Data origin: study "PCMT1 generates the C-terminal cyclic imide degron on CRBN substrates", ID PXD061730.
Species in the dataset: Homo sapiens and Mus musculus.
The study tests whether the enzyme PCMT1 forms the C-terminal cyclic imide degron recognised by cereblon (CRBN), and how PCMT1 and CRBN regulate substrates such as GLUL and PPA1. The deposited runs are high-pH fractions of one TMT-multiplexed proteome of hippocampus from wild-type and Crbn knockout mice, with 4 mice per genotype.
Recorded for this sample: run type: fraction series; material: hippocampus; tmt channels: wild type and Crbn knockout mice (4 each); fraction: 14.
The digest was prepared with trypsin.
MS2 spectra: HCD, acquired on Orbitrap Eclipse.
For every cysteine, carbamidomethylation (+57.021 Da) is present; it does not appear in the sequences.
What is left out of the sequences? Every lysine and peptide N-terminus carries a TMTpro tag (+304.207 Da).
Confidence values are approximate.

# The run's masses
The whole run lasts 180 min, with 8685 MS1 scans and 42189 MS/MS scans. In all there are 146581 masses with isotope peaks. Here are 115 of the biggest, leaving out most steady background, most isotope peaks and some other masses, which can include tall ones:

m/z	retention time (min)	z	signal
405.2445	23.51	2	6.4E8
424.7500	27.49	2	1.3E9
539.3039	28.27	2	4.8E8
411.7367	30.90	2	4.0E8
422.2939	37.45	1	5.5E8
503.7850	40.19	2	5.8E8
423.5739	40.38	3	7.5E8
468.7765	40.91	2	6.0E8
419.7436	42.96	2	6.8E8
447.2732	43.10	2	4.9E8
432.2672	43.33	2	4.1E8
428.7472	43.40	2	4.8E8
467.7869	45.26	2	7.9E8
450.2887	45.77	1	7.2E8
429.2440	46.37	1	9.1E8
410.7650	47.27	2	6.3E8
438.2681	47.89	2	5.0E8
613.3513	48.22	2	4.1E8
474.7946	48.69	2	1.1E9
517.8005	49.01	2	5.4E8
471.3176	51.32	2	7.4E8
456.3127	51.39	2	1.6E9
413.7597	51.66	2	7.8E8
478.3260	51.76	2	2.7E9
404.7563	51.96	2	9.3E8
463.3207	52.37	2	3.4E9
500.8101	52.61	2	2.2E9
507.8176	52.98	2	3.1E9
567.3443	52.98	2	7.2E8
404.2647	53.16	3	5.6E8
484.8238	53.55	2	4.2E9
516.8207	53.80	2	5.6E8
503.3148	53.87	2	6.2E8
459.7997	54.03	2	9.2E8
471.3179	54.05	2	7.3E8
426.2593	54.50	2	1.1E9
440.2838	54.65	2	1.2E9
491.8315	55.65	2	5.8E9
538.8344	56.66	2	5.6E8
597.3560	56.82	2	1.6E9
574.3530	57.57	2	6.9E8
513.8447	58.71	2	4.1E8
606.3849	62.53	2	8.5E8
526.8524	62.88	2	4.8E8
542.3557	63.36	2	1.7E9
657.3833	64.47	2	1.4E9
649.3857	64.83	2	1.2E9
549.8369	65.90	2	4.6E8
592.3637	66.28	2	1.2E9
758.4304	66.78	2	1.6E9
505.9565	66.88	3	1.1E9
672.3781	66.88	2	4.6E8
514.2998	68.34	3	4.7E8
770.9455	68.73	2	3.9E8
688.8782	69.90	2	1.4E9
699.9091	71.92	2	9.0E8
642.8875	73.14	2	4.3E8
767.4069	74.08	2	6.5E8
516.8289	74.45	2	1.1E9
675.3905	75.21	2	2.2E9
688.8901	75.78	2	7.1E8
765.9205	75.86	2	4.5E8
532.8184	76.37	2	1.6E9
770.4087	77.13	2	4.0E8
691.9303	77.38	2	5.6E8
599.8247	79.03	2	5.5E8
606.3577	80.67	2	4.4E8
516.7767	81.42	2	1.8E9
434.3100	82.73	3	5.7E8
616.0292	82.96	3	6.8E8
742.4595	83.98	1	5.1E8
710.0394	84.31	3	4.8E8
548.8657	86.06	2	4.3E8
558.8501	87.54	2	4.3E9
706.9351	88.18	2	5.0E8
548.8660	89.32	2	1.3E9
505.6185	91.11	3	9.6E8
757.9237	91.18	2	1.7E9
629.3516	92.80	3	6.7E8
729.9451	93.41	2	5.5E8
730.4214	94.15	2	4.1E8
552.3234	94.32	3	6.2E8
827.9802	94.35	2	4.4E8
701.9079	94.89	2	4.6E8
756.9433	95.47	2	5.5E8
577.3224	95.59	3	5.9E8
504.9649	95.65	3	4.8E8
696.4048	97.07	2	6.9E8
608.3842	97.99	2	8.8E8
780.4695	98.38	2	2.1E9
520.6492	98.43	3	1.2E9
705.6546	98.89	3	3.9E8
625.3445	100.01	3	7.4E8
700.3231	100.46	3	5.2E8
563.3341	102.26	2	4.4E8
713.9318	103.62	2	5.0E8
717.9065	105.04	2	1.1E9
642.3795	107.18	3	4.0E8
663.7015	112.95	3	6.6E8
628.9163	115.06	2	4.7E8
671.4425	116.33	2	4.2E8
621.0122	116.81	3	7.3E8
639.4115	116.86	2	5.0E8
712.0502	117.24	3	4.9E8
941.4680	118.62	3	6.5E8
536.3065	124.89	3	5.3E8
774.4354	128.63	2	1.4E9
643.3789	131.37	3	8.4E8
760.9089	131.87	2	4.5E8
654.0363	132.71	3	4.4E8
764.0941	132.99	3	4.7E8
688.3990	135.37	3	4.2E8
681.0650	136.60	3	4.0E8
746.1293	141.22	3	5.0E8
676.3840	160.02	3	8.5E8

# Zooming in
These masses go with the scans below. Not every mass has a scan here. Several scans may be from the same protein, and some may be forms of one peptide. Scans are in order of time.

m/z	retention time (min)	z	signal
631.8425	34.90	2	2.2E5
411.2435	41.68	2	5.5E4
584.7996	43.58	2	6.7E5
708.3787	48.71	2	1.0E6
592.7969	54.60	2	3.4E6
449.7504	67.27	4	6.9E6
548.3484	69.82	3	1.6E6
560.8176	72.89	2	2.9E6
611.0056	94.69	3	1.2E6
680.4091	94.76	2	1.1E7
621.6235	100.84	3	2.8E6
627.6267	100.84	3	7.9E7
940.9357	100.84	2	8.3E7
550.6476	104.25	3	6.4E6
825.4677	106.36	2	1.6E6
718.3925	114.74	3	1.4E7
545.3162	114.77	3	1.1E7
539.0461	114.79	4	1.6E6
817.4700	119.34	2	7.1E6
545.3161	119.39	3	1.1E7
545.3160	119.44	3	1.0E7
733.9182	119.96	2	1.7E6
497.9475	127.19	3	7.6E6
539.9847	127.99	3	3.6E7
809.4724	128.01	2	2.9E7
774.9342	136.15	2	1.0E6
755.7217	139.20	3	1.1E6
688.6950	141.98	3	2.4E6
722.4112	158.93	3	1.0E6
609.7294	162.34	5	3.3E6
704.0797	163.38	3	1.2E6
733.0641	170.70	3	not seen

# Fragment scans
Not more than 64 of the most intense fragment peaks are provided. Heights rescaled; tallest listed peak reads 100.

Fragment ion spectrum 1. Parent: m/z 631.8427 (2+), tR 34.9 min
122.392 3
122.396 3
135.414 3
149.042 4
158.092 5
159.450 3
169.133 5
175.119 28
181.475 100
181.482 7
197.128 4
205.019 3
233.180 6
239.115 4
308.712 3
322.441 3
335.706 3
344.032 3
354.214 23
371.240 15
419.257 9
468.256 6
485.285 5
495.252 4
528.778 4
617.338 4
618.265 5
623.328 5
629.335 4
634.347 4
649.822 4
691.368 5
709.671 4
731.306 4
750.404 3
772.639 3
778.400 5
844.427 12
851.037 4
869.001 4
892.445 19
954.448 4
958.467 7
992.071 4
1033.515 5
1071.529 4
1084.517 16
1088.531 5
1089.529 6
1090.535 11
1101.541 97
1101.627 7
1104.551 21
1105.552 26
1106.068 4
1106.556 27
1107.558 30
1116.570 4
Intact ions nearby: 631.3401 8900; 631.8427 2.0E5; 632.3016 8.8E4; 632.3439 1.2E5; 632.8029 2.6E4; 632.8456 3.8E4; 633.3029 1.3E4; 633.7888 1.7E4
Peak labels: y1 at 175.119 | y3 at 371.240 | y4 at 485.285 | y6 at 629.335 | y8 at 844.427 | b1 at 419.257 | b3 at 634.347 | b4 at 691.368 | b5 at 778.400 | b6 at 892.445 | y1-NH3 at 158.092 | y3-NH3 at 354.214 | y4-NH3 at 468.256 | b8-NH3 at 1071.529 | a5 at 750.404 | prec-NH3^2 at 623.328
ID: NSQGSNPVR
P(correct): 99%
From: WD repeat-containing protein 20 (Wdr20, Q9D5R2)

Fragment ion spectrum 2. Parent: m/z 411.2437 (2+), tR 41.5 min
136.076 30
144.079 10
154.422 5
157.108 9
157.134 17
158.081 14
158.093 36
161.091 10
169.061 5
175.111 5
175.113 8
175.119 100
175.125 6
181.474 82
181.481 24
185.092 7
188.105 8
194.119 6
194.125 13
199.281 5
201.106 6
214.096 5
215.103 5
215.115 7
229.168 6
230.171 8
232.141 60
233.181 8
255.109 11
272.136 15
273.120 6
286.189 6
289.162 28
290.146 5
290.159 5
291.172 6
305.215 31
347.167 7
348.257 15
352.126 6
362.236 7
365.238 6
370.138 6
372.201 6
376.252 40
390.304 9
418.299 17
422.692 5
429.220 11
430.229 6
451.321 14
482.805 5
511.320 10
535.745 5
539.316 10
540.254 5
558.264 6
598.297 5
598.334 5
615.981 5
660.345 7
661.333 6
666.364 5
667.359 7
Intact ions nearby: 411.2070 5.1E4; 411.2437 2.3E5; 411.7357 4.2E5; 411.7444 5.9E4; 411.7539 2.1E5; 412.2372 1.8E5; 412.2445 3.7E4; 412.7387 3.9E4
Peak labels: none made
ID: not identified

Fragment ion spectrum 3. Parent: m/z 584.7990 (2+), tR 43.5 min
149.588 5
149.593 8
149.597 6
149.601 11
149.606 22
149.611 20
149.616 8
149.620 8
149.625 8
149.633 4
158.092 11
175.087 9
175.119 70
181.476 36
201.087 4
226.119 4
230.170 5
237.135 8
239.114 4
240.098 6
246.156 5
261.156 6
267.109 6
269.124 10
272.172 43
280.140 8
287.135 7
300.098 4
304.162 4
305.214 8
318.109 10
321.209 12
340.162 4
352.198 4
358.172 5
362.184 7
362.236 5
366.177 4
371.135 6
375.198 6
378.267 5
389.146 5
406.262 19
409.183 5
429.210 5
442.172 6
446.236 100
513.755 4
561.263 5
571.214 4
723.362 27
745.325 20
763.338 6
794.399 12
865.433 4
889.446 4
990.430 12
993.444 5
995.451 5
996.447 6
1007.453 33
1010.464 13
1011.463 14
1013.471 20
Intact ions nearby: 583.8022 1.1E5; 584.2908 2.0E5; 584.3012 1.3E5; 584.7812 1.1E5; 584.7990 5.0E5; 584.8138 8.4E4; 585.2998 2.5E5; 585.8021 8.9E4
Peak labels: y1 at 175.119 | y2 at 304.162 | y3 at 375.198 | y4 at 446.236 | y5 at 561.263 | y6 at 763.338 | b1 at 406.262 | b3 at 723.362 | b4 at 794.399 | b5 at 865.433 | y1-NH3 at 158.092 | y2-NH3 at 287.135 | y3-NH3 at 358.172 | y4-NH3 at 429.210 | y6-H2O at 745.325 | a1 at 378.267 | int(AE) at 201.087 | int(W[Oxidation]D) at 318.109 | int(W[Oxidation]DA) at 389.146 | intact tag at 305.214
ID: TW[Oxidation]DAAER
P(correct): 90%
From: Versican core protein (Vcan, Q62059)

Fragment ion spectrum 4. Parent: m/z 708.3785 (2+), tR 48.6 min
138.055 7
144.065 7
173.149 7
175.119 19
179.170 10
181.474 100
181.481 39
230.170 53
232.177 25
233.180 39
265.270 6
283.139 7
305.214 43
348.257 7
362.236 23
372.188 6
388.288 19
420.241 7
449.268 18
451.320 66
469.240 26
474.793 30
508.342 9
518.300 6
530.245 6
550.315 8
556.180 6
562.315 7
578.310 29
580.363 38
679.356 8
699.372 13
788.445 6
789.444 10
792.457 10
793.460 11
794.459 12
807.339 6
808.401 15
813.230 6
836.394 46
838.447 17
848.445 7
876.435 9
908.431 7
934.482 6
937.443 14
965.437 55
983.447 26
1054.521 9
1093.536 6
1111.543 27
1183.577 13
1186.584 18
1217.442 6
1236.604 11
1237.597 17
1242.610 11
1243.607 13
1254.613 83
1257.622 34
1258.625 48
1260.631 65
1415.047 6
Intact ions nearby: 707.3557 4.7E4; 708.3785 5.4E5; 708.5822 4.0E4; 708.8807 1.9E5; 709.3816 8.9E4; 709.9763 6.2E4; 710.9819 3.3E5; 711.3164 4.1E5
Peak labels: y1 at 451.320 | y2 at 580.363 | y4 at 838.447 | y6 at 1054.521 | b1 at 362.236 | b2 at 449.268 | b3 at 578.310 | b5 at 836.394 | b6 at 965.437 | a3 at 550.315 | a5 at 808.401 | a6 at 937.443 | prec-H2O^2 at 699.372 | intact tag at 305.214
ID: GSEEEEK
P(correct): 90%
From: Protein Noxp20 (Fam114a1, Q9D281) (or a close relative)

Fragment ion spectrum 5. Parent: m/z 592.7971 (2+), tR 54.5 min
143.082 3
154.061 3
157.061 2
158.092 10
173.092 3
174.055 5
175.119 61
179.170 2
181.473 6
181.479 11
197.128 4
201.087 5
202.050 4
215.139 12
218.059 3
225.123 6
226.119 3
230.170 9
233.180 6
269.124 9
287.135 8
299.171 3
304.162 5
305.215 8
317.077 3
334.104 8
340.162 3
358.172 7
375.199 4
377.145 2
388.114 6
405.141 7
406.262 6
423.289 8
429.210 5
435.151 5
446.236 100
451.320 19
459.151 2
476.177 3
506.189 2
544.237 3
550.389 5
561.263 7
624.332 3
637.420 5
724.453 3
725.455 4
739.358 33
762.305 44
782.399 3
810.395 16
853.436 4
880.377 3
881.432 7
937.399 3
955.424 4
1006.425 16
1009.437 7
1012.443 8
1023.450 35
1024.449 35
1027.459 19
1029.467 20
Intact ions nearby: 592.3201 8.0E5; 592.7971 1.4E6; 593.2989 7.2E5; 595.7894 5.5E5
Relative to scan 3, the neutral mass is about 16.00 Da heavier. Shared peaks include scan 3's b1, y1, y2, y3, y4 and y5. Shifted by that mass: scan 3's b3 to 739.358, b4 to 810.395, b5 to 881.432.
Peak labels: y1 at 175.119 | y2 at 304.162 | y3 at 375.199 | y4 at 446.236 | y5 at 561.263 | b1 at 406.262 | b2 at 624.332 | b3 at 739.358 | b4 at 810.395 | b5 at 881.432 | y1-NH3 at 158.092 | y2-NH3 at 287.135 | y3-NH3 at 358.172 | y4-NH3 at 429.210 | y5-NH3 at 544.237 | y6-NH3 at 762.305 | a4 at 782.399 | a5 at 853.436 | int(AA) at 143.082 | int(AE-CO) at 173.092 | int(AE) at 201.087 | int(W[Dioxidation]D) at 334.104 | int(W[Dioxidation]DA) at 405.141 | int(W[Dioxidation]DAA) at 476.177 | intact tag at 305.215
ID: TW[Dioxidation]DAAER
P(correct): 90%
From: Versican core protein (Vcan, Q62059)

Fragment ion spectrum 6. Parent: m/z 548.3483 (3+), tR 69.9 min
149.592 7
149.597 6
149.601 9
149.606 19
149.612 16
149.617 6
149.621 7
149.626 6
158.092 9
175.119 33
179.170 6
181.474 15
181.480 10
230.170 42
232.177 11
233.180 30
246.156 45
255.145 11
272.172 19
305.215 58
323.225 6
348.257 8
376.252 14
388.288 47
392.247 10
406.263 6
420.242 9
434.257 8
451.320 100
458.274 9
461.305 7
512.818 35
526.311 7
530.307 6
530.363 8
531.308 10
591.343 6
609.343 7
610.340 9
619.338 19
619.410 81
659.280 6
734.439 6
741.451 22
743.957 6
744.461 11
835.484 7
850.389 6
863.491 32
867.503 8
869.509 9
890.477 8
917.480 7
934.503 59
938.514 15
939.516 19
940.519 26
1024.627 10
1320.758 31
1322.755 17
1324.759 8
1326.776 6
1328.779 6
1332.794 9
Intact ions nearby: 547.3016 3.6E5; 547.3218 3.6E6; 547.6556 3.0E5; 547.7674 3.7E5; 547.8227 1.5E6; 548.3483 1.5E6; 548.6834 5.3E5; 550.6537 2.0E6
Peak labels: y1 at 451.320 | y3 at 619.410 | y4 at 734.439 | y5 at 835.484 | b1 at 376.252 | b4 at 1024.627 | b4^2 at 512.818 | a1 at 348.257 | intact tag at 305.215
ID: AKTDPAK
P(correct): 95%
From: WD repeat-containing protein 20 (Wdr20, Q9D5R2)

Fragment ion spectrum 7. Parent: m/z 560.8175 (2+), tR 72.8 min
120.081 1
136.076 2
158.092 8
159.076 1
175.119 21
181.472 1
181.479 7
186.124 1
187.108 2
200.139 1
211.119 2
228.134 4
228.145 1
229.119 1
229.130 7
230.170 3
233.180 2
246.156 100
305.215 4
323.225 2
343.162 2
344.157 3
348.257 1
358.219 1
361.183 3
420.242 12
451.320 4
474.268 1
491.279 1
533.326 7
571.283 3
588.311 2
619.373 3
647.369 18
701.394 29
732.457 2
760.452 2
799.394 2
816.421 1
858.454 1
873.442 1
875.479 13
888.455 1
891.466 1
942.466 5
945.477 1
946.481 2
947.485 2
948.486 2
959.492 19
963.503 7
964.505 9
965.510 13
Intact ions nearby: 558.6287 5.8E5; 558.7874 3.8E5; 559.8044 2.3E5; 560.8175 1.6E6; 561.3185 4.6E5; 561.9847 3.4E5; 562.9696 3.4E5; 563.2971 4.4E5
Peak labels: y1 at 175.119 | y2 at 246.156 | y3 at 361.183 | y4 at 474.268 | y5 at 588.311 | y6 at 701.394 | b1 at 420.242 | b2 at 533.326 | b3 at 647.369 | b4 at 760.452 | b5 at 875.479 | y1-NH3 at 158.092 | y2-H2O at 228.145 | y2-NH3 at 229.130 | y3-NH3 at 344.157 | y5-NH3 at 571.283 | b5-NH3 at 858.454 | a3 at 619.373 | a4 at 732.457 | int(LN-CO) at 200.139 | int(LN) at 228.134 | int(ID) at 229.119 | int(NID) at 343.162 | intact tag at 305.215
ID: DLNIDAR
P(correct): 99%
From: WD repeat-containing protein 81 (Wdr81, Q5ND34)

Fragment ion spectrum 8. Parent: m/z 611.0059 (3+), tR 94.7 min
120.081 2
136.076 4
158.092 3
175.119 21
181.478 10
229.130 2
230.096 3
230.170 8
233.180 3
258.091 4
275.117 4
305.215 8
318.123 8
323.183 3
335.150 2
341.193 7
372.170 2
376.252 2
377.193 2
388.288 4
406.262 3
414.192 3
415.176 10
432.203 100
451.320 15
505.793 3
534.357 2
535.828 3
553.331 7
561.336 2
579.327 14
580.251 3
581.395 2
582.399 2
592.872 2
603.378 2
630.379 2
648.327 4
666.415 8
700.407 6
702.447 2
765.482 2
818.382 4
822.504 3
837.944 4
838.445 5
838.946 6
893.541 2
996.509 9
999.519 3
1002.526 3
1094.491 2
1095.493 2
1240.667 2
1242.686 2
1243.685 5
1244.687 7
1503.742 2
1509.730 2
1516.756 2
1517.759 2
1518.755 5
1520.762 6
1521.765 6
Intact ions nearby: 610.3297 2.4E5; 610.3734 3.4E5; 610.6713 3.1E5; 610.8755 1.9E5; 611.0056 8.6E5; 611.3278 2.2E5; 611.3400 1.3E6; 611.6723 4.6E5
Peak labels: y1 at 175.119 | y2 at 335.150 | y3 at 432.203 | y7 at 818.382 | y9 at 1094.491 | b4^2 at 535.828 | b7^2 at 700.407 | y1-NH3 at 158.092 | y2-NH3 at 318.123 | y3-H2O at 414.192 | y3-NH3 at 415.176 | int(PC-CO) at 230.096 | int(PC) at 258.091 | imm(F) at 120.081 | intact tag at 305.215 | y9 M+1 at 1095.493
ID: KFEGLTDPCR
P(correct): 99%
From: Rap guanine nucleotide exchange factor-like 1 (Rapgefl1, Q68EF8)

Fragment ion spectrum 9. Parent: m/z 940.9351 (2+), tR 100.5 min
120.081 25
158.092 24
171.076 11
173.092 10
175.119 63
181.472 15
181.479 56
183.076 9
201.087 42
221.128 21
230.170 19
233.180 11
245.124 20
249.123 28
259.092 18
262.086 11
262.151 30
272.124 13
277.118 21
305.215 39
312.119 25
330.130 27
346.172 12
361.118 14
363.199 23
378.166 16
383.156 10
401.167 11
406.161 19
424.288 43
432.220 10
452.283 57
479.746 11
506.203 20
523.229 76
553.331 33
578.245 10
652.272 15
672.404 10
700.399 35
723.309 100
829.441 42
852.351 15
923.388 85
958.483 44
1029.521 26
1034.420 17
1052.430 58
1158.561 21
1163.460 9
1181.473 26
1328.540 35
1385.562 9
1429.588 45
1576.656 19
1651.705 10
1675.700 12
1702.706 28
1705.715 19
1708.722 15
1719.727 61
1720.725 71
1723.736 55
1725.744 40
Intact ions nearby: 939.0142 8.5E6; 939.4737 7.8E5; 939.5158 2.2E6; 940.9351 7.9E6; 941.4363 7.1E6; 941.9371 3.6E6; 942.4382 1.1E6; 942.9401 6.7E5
Peak labels: y1 at 175.119 | y2 at 262.151 | y3 at 363.199 | y4 at 523.229 | y5 at 652.272 | y6 at 723.309 | y7 at 852.351 | y8 at 923.388 | y9 at 1052.430 | y10 at 1181.473 | y11 at 1328.540 | y12 at 1429.588 | b1 at 452.283 | b2 at 553.331 | b3 at 700.399 | b4 at 829.441 | b5 at 958.483 | b6 at 1029.521 | b7 at 1158.561 | y1-NH3 at 158.092 | y2-NH3 at 245.124 | y3-NH3 at 346.172 | y4-NH3 at 506.203 | y9-H2O at 1034.420 | y10-H2O at 1163.460 | a1 at 424.288 | a3 at 672.404 | int(EA-CO) at 173.092 | int(EA-H2O) at 183.076 | int(EA) at 201.087 | int(TF-CO) at 221.128 | int(TF) at 249.123 | int(EE) at 259.092 | int(CT) at 262.086 | int(AEA) at 272.124 | int(FE) at 277.118 | int(EEA-H2O) at 312.119 | int(EEA) at 330.130 | int(AEC) at 361.118 | int(TFE) at 378.166 | int(EAEA) at 401.167 | int(FEE) at 406.161 | imm(F) at 120.081 | intact tag at 305.215
ID: FTFEEAEAECTSR
P(correct): 99%
From: Versican core protein (Vcan, Q62059)

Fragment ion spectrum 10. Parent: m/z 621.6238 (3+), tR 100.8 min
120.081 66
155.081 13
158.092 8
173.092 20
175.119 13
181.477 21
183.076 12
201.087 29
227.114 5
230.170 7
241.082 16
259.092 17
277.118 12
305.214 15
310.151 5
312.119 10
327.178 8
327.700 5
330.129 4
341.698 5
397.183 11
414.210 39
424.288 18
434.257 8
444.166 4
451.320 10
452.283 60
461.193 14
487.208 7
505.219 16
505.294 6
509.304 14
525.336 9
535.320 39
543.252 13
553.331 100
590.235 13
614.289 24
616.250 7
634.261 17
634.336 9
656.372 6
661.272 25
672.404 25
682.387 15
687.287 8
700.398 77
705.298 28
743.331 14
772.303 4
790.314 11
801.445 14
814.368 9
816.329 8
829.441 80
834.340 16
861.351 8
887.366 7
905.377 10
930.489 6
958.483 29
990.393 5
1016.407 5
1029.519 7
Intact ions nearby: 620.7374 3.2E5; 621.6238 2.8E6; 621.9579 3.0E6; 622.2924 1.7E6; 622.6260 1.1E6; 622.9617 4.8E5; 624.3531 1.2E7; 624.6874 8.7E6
Compared with scan 9, the neutral mass is about 18.01 Da lighter. The peaks in common include scan 9's b1, b2, b3, b4, b5, b6 and y1. Shifted by that mass: that scan's y4 to 505.219, y5 to 634.261, y6 to 705.298, y7 to 834.340, y8 to 905.377.
Peak labels: y1 at 175.119 | y4 at 505.219 | y5 at 634.261 | y6 at 705.298 | y7 at 834.340 | y8 at 905.377 | b1 at 452.283 | b2 at 553.331 | b3 at 700.398 | b4 at 829.441 | b5 at 958.483 | b6 at 1029.519 | y1-NH3 at 158.092 | y2-NH3 at 227.114 | y3-H2O at 327.178 | y4-H2O at 487.208 | y5-H2O at 616.250 | y6-H2O at 687.287 | y7-H2O at 816.329 | y8-H2O at 887.366 | y9-H2O at 1016.407 | b2-H2O at 535.320 | b3-H2O at 682.387 | a1 at 424.288 | a2 at 525.336 | a3 at 672.404 | a4 at 801.445 | a5 at 930.489 | int(EA-CO) at 173.092 | int(EA-H2O) at 183.076 | int(EA) at 201.087 | int(EE-H2O) at 241.082 | int(EE) at 259.092 | int(FE) at 277.118 | int(EEA-H2O) at 312.119 | int(EEA) at 330.129 | imm(F) at 120.081 | intact tag at 305.214
ID: FTFEEAEAECTS[Dehydrated]R
P(correct): 80%
Other candidates: FTFEEAEAECT[Dehydrated]SR (confidence 10%)
Positional isomers that this scan does not fully resolve.
From: Versican core protein (Vcan, Q62059)

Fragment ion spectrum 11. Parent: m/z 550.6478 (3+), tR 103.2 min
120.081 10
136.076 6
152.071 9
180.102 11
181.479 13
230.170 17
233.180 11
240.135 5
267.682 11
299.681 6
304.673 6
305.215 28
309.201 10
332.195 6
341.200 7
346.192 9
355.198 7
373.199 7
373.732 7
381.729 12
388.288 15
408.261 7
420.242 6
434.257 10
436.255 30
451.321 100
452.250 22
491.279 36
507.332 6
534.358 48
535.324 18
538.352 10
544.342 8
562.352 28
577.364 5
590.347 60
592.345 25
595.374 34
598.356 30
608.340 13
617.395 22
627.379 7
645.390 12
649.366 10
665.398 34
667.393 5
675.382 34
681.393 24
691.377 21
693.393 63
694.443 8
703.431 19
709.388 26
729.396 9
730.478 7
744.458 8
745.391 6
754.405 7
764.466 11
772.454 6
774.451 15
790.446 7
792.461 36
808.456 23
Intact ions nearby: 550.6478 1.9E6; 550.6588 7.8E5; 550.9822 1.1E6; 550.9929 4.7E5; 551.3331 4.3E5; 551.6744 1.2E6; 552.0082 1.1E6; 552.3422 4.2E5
Peak labels: y1 at 451.321 | y2 at 598.356 | y2^2 at 299.681 | y3 at 745.391 | y3^2 at 373.199 | b1 at 436.255 | b2 at 535.324 | b3 at 592.345 | b4 at 693.393 | b5 at 792.461 | y2-CH4SO at 534.358 | y2-CH4SO^2 at 267.682 | y3-CH4SO at 681.393 | y3-CH4SO^2 at 341.200 | b4-H2O at 675.382 | b5-H2O at 774.451 | a1 at 408.261 | a2 at 507.332 | a4 at 665.398 | a5 at 764.466 | intact tag at 305.215
ID: MVGTVIM[Oxidation]M[Oxidation]K
P(correct): 95%
From: Visinin-like protein 1 (Vsnl1, P62761)

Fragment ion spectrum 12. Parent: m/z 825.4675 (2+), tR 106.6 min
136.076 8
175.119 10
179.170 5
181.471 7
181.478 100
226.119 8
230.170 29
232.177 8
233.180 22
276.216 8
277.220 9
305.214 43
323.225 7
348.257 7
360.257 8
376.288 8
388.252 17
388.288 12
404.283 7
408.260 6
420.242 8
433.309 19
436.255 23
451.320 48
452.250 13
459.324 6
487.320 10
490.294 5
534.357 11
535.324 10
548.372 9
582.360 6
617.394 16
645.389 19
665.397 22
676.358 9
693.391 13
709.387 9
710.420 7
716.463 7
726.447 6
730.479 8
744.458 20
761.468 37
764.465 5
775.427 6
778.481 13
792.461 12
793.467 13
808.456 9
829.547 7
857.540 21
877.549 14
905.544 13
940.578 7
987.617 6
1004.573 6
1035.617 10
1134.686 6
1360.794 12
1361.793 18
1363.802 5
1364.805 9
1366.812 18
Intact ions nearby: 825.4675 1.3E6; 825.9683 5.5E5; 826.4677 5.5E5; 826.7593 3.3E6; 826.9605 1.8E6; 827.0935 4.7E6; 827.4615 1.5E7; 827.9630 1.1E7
The same neutral mass as scan 11, at another charge, but 3 min later. The peaks in common include that scan's b1, b2, b4, b5 and y1.
Peak labels: y1 at 451.320 | b1 at 436.255 | b2 at 535.324 | b4 at 693.391 | b5 at 792.461 | b6 at 905.544 | y1-H2O at 433.309 | y2-CH4SO at 534.357 | a1 at 408.260 | a4 at 665.397 | a5 at 764.465 | a6 at 877.549 | prec-CH4SO^2 at 793.467 | intact tag at 305.214
ID: MVGTVIM[Oxidation]M[Oxidation]K
P(correct): 85%
Other candidates: none of these (confidence 15%)
From: Visinin-like protein 1 (Vsnl1, P62761)

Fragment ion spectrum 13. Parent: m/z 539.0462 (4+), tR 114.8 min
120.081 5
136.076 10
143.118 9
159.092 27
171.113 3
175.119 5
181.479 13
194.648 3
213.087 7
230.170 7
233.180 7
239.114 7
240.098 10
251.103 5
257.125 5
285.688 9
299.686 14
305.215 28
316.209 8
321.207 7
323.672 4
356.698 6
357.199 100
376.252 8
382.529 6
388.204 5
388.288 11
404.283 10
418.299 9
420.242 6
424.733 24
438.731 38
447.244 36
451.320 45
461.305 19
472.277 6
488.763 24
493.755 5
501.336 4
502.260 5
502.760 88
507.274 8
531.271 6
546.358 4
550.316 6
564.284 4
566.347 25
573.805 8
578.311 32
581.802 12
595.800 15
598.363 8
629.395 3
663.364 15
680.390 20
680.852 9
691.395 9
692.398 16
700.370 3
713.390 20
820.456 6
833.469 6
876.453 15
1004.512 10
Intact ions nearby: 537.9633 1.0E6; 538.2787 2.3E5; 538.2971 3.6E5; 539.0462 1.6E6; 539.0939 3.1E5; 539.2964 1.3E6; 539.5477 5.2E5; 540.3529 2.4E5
Peak labels: y1 at 451.320 | y2 at 566.347 | y3 at 680.390 | b1 at 404.283 | b2 at 461.305 | b3 at 598.363 | b3^2 at 299.686 | b4 at 713.390 | b4^2 at 357.199 | b5 at 876.453 | b5^2 at 438.731 | b6 at 1004.512 | b6^2 at 502.760 | b7^2 at 595.800 | b9^2 at 680.852 | y3-NH3 at 663.364 | y5-NH3 at 833.469 | b6-H2O^2 at 493.755 | int(IG-CO) at 143.118 | int(IG) at 171.113 | imm(Y) at 136.076 | imm(W) at 159.092 | intact tag at 305.215
ID: VGHDYQWIGLNDK
P(correct): 99%
From: Versican core protein (Vcan, Q62059)

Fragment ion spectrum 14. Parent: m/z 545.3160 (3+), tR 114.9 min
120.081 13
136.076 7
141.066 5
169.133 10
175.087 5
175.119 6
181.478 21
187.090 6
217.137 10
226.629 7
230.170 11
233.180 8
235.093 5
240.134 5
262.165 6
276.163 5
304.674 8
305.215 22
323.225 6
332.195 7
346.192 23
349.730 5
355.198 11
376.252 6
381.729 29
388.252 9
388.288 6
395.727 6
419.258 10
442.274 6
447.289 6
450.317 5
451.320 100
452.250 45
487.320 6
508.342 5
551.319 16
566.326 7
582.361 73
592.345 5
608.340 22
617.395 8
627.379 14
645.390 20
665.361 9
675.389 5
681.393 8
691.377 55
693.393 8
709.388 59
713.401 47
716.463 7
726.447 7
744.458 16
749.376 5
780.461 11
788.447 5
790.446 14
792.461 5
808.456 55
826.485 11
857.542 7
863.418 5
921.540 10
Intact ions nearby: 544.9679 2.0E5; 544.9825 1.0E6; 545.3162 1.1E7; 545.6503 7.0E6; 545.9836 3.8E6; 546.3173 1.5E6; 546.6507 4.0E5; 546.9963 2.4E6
Peak labels: y1 at 451.320 | y2 at 582.361 | y3 at 713.401 | y4 at 826.485 | b1 at 452.250 | b2 at 551.319 | b3 at 608.340 | b4 at 709.388 | b5 at 808.456 | b6 at 921.540 | b2-CH4SO at 487.320 | b4-CH4SO at 645.390 | b4-H2O at 691.377 | b5-CH4SO at 744.458 | b5-H2O at 790.446 | b6-CH4SO at 857.542 | a4 at 681.393 | a5 at 780.461 | intact tag at 305.215
ID: M[Oxidation]VGTVIMMK
P(correct): 99%
From: Visinin-like protein 1 (Vsnl1, P62761)

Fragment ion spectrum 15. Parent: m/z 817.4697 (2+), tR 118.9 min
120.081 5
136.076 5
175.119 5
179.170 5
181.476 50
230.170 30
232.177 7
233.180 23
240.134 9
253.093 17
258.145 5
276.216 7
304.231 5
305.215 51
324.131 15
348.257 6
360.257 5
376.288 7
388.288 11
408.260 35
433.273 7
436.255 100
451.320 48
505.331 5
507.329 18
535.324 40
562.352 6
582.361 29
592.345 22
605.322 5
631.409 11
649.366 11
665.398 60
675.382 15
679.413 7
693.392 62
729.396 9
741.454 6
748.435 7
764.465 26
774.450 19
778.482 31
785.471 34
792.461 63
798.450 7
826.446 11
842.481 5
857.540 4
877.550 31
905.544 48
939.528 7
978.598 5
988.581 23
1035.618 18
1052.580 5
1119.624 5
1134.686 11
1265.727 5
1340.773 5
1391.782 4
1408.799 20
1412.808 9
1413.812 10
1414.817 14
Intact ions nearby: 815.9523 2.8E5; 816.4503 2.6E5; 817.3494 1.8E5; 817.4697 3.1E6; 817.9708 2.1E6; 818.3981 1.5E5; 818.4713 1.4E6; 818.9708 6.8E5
Compared with scan 12, this peptide measures about 16.00 Da lighter. The peaks in common include that scan's b1, b2, b4, b5, b6 and y1.
Peak labels: y1 at 451.320 | y2 at 582.361 | y3 at 729.396 | y4 at 842.481 | b1 at 436.255 | b2 at 535.324 | b3 at 592.345 | b4 at 693.392 | b5 at 792.461 | b6 at 905.544 | b7 at 1052.580 | y4-CH4SO at 778.482 | y6-CH4SO at 978.598 | y7-CH4SO at 1035.618 | y8-CH4SO at 1134.686 | b4-H2O at 675.382 | b5-H2O at 774.450 | b7-CH4SO at 988.581 | b8-CH4SO at 1119.624 | a1 at 408.260 | a2 at 507.329 | a4 at 665.398 | a5 at 764.465 | a6 at 877.550 | prec-CH4SO^2 at 785.471 | int(VGT-H2O) at 240.134 | int(VGT) at 258.145 | intact tag at 305.215
ID: MVGTVIM[Oxidation]MK
P(correct): 99%
From: Visinin-like protein 1 (Vsnl1, P62761)

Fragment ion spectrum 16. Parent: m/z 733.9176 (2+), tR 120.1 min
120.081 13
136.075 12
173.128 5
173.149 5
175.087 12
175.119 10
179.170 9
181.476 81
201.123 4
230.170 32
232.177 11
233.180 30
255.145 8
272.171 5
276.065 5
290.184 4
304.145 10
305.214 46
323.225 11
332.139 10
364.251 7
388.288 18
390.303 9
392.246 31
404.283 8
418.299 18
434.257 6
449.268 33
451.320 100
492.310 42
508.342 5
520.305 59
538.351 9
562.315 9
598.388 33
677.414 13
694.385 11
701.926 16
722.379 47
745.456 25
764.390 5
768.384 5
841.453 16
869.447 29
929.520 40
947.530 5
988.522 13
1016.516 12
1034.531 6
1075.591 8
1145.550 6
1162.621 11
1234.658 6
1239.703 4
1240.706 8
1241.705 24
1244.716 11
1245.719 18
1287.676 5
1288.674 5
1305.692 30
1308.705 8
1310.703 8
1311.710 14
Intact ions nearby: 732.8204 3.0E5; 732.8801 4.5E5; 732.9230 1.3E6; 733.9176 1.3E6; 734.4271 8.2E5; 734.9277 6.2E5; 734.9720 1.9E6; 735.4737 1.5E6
Peak labels: y1 at 451.320 | y2 at 598.388 | y4 at 947.530 | y6 at 1075.591 | b1 at 392.246 | b2 at 449.268 | b3 at 520.305 | b5 at 869.447 | b6 at 1016.516 | y4-H2O at 929.520 | a1 at 364.251 | a3 at 492.310 | a5 at 841.453 | a6 at 988.522 | imm(F) at 120.081 | imm(Y) at 136.075 | intact tag at 305.214
ID: SGAWYFK
P(correct): 30%
Other candidates: SGAWFYK (confidence 25%); none of these (confidence 45%)
Two adjacent residues could be the other way round.

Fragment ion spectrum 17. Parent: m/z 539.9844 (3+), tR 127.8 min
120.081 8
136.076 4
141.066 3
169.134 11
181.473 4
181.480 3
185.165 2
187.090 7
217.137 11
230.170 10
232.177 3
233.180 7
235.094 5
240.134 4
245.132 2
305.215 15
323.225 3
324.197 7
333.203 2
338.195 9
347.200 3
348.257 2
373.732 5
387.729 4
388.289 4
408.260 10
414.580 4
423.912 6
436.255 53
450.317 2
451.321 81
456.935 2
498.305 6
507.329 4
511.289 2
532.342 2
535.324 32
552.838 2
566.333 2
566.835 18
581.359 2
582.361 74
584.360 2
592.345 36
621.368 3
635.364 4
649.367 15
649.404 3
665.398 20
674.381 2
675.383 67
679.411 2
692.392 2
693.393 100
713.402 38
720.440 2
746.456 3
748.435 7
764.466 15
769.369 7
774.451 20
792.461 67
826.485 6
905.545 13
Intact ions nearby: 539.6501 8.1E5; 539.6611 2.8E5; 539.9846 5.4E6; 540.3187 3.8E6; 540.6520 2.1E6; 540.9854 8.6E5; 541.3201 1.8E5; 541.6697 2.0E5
Compared with scan 15, the neutral mass is about 15.99 Da lighter. Shared peaks include scan 15's b1, b2, b3, b4, b5, b6, y1 and y2. Moved by the same mass: that scan's y3 to 713.402, y4 to 826.485.
Peak labels: y1 at 451.321 | y2 at 582.361 | y3 at 713.402 | y4 at 826.485 | b1 at 436.255 | b2 at 535.324 | b3 at 592.345 | b4 at 693.393 | b5 at 792.461 | b6 at 905.545 | b4-H2O at 675.383 | b5-H2O at 774.451 | a1 at 408.260 | a2 at 507.329 | a4 at 665.398 | a5 at 764.466 | int(IM-CO) at 217.137 | int(IM) at 245.132 | intact tag at 305.215
ID: MVGTVIMMK
P(correct): 99%
From: Visinin-like protein 1 (Vsnl1, P62761)

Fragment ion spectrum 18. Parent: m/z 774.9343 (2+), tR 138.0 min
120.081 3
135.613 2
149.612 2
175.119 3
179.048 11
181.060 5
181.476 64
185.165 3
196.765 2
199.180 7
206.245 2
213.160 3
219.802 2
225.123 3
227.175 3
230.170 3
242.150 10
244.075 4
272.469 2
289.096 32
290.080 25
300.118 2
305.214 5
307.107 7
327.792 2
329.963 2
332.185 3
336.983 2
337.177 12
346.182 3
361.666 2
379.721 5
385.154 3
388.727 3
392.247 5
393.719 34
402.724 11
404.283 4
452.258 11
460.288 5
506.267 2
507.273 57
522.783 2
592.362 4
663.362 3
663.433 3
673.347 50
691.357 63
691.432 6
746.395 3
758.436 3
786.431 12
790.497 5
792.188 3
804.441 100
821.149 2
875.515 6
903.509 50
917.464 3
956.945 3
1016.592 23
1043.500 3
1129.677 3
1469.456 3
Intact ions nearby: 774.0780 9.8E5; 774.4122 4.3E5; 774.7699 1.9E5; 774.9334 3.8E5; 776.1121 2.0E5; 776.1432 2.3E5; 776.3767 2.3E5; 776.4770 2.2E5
Peak labels: y1 at 179.048 | y2 at 307.107 | b1 at 392.247 | b2 at 507.273 | b4 at 691.357 | b5 at 804.441 | b6 at 903.509 | b7 at 1016.592 | b8 at 1129.677 | y2-H2O at 289.096 | y2-NH3 at 290.080 | b4-H2O at 673.347 | b5-H2O at 786.431 | a4 at 663.362 | a6 at 875.515 | int(IV-CO) at 185.165 | int(LL-CO) at 199.180 | int(IV) at 213.160 | int(LL) at 227.175 | int(LQ) at 242.150 | int(DPS) at 300.118 | intact tag at 305.214
ID: SDPSIVLLLQC
P(correct): 99%
From: Visinin-like protein 1 (Vsnl1, P62761) (or a close relative)

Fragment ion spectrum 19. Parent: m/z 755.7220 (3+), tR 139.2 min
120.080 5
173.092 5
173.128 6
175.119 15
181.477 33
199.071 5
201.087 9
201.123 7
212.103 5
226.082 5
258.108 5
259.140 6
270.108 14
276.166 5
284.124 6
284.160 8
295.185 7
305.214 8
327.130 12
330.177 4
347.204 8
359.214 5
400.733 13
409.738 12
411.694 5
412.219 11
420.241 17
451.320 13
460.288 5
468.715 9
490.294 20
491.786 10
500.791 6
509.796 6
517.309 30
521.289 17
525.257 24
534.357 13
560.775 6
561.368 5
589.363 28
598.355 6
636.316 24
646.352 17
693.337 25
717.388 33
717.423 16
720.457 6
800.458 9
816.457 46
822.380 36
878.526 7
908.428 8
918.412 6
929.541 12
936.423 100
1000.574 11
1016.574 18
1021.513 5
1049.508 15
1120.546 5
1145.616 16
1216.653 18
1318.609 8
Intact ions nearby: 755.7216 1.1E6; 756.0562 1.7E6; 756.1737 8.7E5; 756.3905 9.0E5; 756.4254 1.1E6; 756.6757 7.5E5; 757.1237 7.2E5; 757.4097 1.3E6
Peak labels: y1 at 175.119 | y2 at 276.166 | y3 at 347.204 | y4 at 460.288 | y5 at 517.309 | y6 at 646.352 | y7 at 717.388 | y8 at 816.457 | y9 at 929.541 | y10 at 1016.574 | y11 at 1145.616 | y12 at 1216.653 | b1 at 420.241 | b2 at 521.289 | b3 at 636.316 | b4 at 693.337 | b5 at 822.380 | b6 at 936.423 | b7 at 1049.508 | b8 at 1120.546 | y2-NH3 at 259.140 | y3-NH3 at 330.177 | b6-H2O at 918.412 | b10-H2O at 1318.609 | a6 at 908.428 | a7 at 1021.513 | int(AT) at 173.092 | int(SL-CO) at 173.128 | int(AE) at 201.087 | int(SL) at 201.123 | int(AEG) at 258.108 | intact tag at 305.214
ID: DTN[Deamidated]GENIAESLVAEGLATR
P(correct): 99%
From: Staphylococcal nuclease domain-containing protein 1 (Snd1, Q78PY7)

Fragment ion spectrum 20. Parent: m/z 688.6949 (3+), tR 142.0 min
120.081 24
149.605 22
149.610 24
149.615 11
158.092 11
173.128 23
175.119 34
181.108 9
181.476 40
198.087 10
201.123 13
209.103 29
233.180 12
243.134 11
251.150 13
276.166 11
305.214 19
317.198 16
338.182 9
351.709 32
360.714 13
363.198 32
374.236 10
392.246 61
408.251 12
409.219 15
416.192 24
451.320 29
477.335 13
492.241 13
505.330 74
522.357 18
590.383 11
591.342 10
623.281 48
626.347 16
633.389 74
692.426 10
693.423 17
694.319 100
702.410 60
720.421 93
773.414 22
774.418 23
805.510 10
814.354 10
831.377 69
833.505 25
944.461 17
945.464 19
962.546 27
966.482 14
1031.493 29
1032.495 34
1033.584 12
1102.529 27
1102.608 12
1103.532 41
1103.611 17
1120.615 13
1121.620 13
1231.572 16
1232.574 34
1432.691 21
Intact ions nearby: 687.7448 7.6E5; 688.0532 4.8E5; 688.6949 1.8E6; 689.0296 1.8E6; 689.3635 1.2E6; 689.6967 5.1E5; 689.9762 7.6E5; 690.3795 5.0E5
Peak labels: y1 at 175.119 | y2 at 276.166 | y3 at 363.198 | y4 at 492.241 | y5 at 623.281 | y6 at 694.319 | y7 at 831.377 | y7^2 at 416.192 | y8 at 944.461 | y9 at 1031.493 | y10 at 1102.529 | y11 at 1231.572 | b1 at 392.246 | b2 at 505.330 | b3 at 633.389 | b4 at 720.421 | b5 at 833.505 | b6 at 962.546 | b7 at 1033.584 | b8 at 1120.615 | y1-NH3 at 158.092 | y7-NH3 at 814.354 | b4-H2O at 702.410 | b8-H2O at 1102.608 | a2 at 477.335 | a4 at 692.426 | a5 at 805.510 | int(SL-CO) at 173.128 | int(HA-CO) at 181.108 | int(SL) at 201.123 | int(HA) at 209.103 | int(LE) at 243.134 | int(LH) at 251.150 | int(SLH) at 338.182 | int(ASLH) at 409.219 | intact tag at 305.214 | y8 M+1 at 945.464 | y9 M+1 at 1032.495 | b8 M+1 at 1121.620
ID: SLQSLEASLHAMESTR
P(correct): 99%
From: Structural maintenance of chromosomes protein 3 (Smc3, Q9CW03)

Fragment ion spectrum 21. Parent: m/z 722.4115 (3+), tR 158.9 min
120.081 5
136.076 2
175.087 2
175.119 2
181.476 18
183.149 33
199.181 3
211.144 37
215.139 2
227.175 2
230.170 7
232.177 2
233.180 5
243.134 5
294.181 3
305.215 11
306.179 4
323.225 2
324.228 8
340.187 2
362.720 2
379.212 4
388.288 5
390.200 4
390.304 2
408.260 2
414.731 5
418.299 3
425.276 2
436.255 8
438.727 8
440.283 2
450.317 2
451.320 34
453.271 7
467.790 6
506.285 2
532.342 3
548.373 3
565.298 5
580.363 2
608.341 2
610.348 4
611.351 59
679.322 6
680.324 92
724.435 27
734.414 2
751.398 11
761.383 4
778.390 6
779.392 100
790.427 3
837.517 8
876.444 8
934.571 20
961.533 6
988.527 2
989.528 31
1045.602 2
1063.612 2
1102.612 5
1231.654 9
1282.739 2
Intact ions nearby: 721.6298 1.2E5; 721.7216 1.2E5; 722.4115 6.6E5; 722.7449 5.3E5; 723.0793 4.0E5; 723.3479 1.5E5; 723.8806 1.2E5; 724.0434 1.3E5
Peak labels: y1 at 451.320 | y2 at 611.351 | y2^2 at 306.179 | y3 at 724.435 | y3^2 at 362.720 | y4 at 837.517 | y5 at 934.571 | y5^2 at 467.790 | y6 at 1063.612 | b1 at 436.255 | b2 at 565.298 | b3 at 680.324 | b4 at 779.392 | b5 at 876.444 | b6 at 989.528 | b7 at 1102.612 | b8 at 1231.654 | y6-H2O at 1045.602 | b4-H2O at 761.383 | a1 at 408.260 | a4 at 751.398 | a6 at 961.533 | int(PL-CO) at 183.149 | int(LL-CO) at 199.181 | int(PL) at 211.144 | int(LE-CO) at 215.139 | int(LL) at 227.175 | int(LE) at 243.134 | int(PLL) at 324.228 | int(LEP) at 340.187 | int(PLLE) at 453.271 | intact tag at 305.215
ID: MEDVPLLEPLICK
P(correct): 99%
From: WD repeat-containing protein 20 (Wdr20, Q9D5R2)

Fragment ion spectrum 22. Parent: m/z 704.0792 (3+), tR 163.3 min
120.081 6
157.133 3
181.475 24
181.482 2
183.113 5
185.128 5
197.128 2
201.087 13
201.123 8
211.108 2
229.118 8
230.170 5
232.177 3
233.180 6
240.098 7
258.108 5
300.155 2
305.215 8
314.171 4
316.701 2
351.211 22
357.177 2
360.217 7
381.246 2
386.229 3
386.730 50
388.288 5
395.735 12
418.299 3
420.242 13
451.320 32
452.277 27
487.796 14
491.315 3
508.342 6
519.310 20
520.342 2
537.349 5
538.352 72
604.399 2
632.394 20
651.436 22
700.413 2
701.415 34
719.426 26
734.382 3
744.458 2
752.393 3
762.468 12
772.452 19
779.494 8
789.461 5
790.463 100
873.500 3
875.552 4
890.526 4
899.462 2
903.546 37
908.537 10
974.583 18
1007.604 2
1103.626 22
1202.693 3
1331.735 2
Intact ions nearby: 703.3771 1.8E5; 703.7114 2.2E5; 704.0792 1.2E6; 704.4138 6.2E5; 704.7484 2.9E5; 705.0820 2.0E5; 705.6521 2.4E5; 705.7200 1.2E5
Peak labels: y1 at 451.320 | y2 at 538.352 | y3 at 651.436 | y4 at 779.494 | y5 at 908.537 | y6 at 1007.604 | b1 at 420.242 | b2 at 519.310 | b3 at 632.394 | b4 at 719.426 | b5 at 790.463 | b6 at 903.546 | b7 at 974.583 | b8 at 1103.626 | b9 at 1202.693 | b10 at 1331.735 | y2-H2O at 520.342 | y4-NH3 at 762.468 | y4-H2O^2 at 381.246 | y5-H2O at 890.526 | b4-H2O at 701.415 | b5-H2O at 772.452 | a2 at 491.315 | a3 at 604.399 | a6 at 875.552 | int(AL-CO) at 157.133 | int(LS-H2O) at 183.113 | int(AL) at 185.128 | int(AE) at 201.087 | int(LS) at 201.123 | int(EV-H2O) at 211.108 | int(EV) at 229.118 | int(EQ-H2O) at 240.098 | int(EQ) at 258.108 | int(AEV) at 300.155 | int(LAE) at 314.171 | int(VEQ) at 357.177 | intact tag at 305.215
ID: DVLSALAEVEQLSK
P(correct): 99%
From: Laminin subunit beta-1 (Lamb1, P02469)

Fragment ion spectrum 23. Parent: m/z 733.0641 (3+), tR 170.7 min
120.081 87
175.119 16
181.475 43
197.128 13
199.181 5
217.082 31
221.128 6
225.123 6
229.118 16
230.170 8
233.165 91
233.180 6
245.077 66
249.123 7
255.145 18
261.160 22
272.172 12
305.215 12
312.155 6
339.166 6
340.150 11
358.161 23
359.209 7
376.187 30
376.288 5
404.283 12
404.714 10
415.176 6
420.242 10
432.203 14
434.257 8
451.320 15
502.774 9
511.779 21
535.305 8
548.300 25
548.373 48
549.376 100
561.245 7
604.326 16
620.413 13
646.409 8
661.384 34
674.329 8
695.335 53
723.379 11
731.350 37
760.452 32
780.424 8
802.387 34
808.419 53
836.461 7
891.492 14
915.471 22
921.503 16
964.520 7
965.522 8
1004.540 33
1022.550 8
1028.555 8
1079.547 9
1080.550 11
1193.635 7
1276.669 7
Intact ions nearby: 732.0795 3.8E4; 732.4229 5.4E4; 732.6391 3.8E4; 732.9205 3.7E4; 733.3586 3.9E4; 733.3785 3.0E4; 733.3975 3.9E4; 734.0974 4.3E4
Peak labels: y1 at 175.119 | y2 at 272.172 | y3 at 432.203 | y4 at 561.245 | y5 at 674.329 | y6 at 731.350 | y7 at 802.387 | y8 at 915.471 | y9 at 1028.555 | y11 at 1276.669 | b1 at 434.257 | b2 at 535.305 | b3 at 695.335 | b4 at 808.419 | b5 at 921.503 | b6 at 1022.550 | y2-NH3 at 255.145 | y3-NH3 at 415.176 | b6-H2O at 1004.540 | a4 at 780.424 | imm(F) at 120.081 | intact tag at 305.215
ID: ETCLITFLLAGIECPR
P(correct): 99%
From: Staphylococcal nuclease domain-containing protein 1 (Snd1, Q78PY7)
Further peaks fit a co-eluting peptide: DQLVMLLDQINSTFVR [z=3] - b2 at 548.300 | b3 at 661.384 | y6 at 723.379 | b4 at 760.452 | y7 at 836.461 | b5 at 891.492 | y8 at 964.520 | y9 at 1079.547

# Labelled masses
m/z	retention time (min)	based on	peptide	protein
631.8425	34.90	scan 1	NSQGSNPVR	Wdr20
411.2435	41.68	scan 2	unlabelled	-
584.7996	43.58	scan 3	TW[Oxidation]DAAER	Vcan
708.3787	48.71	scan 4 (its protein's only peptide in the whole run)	GSEEEEK	Fam114a1 (or a close relative) (rests on one peptide)
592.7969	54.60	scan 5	TW[Dioxidation]DAAER	Vcan
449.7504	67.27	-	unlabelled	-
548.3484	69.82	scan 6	AKTDPAK	Wdr20
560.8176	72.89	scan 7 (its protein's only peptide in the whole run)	DLNIDAR	Wdr81 (rests on one peptide)
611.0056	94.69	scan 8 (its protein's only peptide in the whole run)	KFEGLTDPCR	Rapgefl1 (rests on one peptide)
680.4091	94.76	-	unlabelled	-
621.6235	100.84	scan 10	FTFEEAEAECTS[Dehydrated]R (site uncertain)	Vcan
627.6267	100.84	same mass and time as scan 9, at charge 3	FTFEEAEAECTSR	Vcan
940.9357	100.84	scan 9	FTFEEAEAECTSR	Vcan
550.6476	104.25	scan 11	MVGTVIM[Oxidation]M[Oxidation]K	Vsnl1
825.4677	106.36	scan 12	MVGTVIM[Oxidation]M[Oxidation]K	Vsnl1
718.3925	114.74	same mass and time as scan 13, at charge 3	VGHDYQWIGLNDK	Vcan
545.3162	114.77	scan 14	M[Oxidation]VGTVIMMK	Vsnl1
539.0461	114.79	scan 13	VGHDYQWIGLNDK	Vcan
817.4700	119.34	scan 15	MVGTVIM[Oxidation]MK	Vsnl1
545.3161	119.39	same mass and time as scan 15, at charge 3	MVGTVIM[Oxidation]MK	Vsnl1
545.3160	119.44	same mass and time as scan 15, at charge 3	MVGTVIM[Oxidation]MK	Vsnl1
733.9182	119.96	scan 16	SGAWYFK (only a guess)	-
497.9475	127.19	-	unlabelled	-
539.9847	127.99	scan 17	MVGTVIMMK	Vsnl1
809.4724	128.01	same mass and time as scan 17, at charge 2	MVGTVIMMK	Vsnl1
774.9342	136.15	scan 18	SDPSIVLLLQC	Vsnl1 (or a close relative)
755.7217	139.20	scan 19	DTN[Deamidated]GENIAESLVAEGLATR	Snd1
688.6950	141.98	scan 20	SLQSLEASLHAMESTR	Smc3
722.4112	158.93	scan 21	MEDVPLLEPLICK	Wdr20
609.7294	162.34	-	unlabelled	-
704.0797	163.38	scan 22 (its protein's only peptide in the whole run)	DVLSALAEVEQLSK	Lamb1 (rests on one peptide)
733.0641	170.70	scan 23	ETCLITFLLAGIECPR	Snd1

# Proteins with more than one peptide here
- Scans 1, 6 and 21: 3 peptides of WD repeat-containing protein 20 (Wdr20, Q9D5R2). These scans cover residues 41-49, 499-505 and 515-527 of its 567 residues.
- Scans 3, 5, 9, 10 and 13: 3 peptides of Versican core protein (Vcan, Q62059). These scans cover residues 261-273, 3151-3157 and 3181-3193 of its 3357 residues.
- Scans 11, 12, 14, 15, 17 and 18: 2 peptides of Visinin-like protein 1 (Vsnl1, P62761). These scans cover residues 131-139 and 177-187 of its 191 residues. 1 of the peptides could also come from a close relative.
- Scans 19 and 23: 2 peptides of Staphylococcal nuclease domain-containing protein 1 (Snd1, Q78PY7). These scans cover residues 117-135 and 547-562 of its 910 residues.